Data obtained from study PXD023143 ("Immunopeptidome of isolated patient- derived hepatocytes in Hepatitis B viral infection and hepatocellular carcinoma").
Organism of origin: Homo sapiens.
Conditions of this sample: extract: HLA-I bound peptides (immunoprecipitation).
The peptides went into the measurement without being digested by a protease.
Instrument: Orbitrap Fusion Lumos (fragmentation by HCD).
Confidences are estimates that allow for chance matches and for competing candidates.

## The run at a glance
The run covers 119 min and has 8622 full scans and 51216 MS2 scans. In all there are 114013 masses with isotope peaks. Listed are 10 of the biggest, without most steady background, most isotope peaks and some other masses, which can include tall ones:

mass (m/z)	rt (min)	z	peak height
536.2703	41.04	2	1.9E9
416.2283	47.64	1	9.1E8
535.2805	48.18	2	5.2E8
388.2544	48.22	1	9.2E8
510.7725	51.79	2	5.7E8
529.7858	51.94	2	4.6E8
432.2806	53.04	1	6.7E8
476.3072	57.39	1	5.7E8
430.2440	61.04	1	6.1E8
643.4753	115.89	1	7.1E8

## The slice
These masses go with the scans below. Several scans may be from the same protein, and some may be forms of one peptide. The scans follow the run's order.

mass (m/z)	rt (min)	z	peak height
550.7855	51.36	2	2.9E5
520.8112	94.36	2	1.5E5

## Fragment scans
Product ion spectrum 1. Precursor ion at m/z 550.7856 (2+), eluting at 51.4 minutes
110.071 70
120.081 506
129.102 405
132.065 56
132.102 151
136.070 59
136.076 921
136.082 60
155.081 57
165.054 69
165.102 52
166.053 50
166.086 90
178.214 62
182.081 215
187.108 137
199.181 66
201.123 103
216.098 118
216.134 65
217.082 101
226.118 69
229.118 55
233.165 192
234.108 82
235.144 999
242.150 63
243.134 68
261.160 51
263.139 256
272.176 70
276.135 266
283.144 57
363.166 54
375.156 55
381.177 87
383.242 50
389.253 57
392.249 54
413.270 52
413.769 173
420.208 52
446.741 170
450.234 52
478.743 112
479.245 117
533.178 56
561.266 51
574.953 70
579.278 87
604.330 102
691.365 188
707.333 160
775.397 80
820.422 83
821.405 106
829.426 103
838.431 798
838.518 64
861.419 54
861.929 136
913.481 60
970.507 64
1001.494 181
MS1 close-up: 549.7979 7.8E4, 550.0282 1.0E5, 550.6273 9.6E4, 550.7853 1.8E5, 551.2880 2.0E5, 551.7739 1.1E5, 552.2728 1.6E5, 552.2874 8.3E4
Peak identities: 132.102 (y1), 604.330 (y5), 691.365 (y6), 838.431 (y7), 1001.494 (y8), 263.139 (b2), 242.150 (y2-18), 243.134 (y2-17), 820.422 (y7-18), 821.405 (y7-17), 235.144 (a2), 216.134 (internal SK), 217.082 (internal SE), 450.234 (internal FSKS), 120.081 (imm(F)), 136.076 (imm(Y))
Likeliest peptide: VYFSKSEQL, probability 99%
From: Ephrin type-A receptor 2 (EPHA2, P29317)

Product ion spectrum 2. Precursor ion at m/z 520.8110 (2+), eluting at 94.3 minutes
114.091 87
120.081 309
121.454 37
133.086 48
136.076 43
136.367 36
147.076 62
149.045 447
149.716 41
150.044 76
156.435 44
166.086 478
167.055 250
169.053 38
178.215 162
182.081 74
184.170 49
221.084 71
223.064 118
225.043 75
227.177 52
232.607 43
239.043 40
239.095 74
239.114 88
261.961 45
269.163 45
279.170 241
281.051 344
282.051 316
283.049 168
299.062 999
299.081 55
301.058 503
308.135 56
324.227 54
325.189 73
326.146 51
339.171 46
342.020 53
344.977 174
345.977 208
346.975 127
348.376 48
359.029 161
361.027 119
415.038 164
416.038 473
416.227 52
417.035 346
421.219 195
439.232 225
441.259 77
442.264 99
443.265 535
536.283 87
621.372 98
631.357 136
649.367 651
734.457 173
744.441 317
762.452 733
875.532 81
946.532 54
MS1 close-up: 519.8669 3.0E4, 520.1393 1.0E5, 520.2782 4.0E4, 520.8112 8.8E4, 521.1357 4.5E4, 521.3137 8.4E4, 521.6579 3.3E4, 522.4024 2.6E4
Peak identities: 166.086 (y1), 279.170 (y2), 239.114 (b2), 326.146 (b3), 439.232 (b4), 536.283 (b5), 649.367 (b6), 325.189 (b6^2+), 762.452 (b7), 875.532 (b8), 308.135 (b3-18), 421.219 (b4-18), 631.357 (b6-18), 744.441 (b7-18), 621.372 (a6), 734.457 (a7), 324.227 (internal LPL), 120.081 (imm(F))
Likeliest peptide: THSLPLLLF, probability 99%
From: Membrane progestin receptor beta (PAQR8, Q8TEZ7)

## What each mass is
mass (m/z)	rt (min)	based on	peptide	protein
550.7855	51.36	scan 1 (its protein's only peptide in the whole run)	VYFSKSEQL	EPHA2 (rests on one peptide)
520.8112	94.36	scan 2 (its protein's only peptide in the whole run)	THSLPLLLF	PAQR8 (rests on one peptide)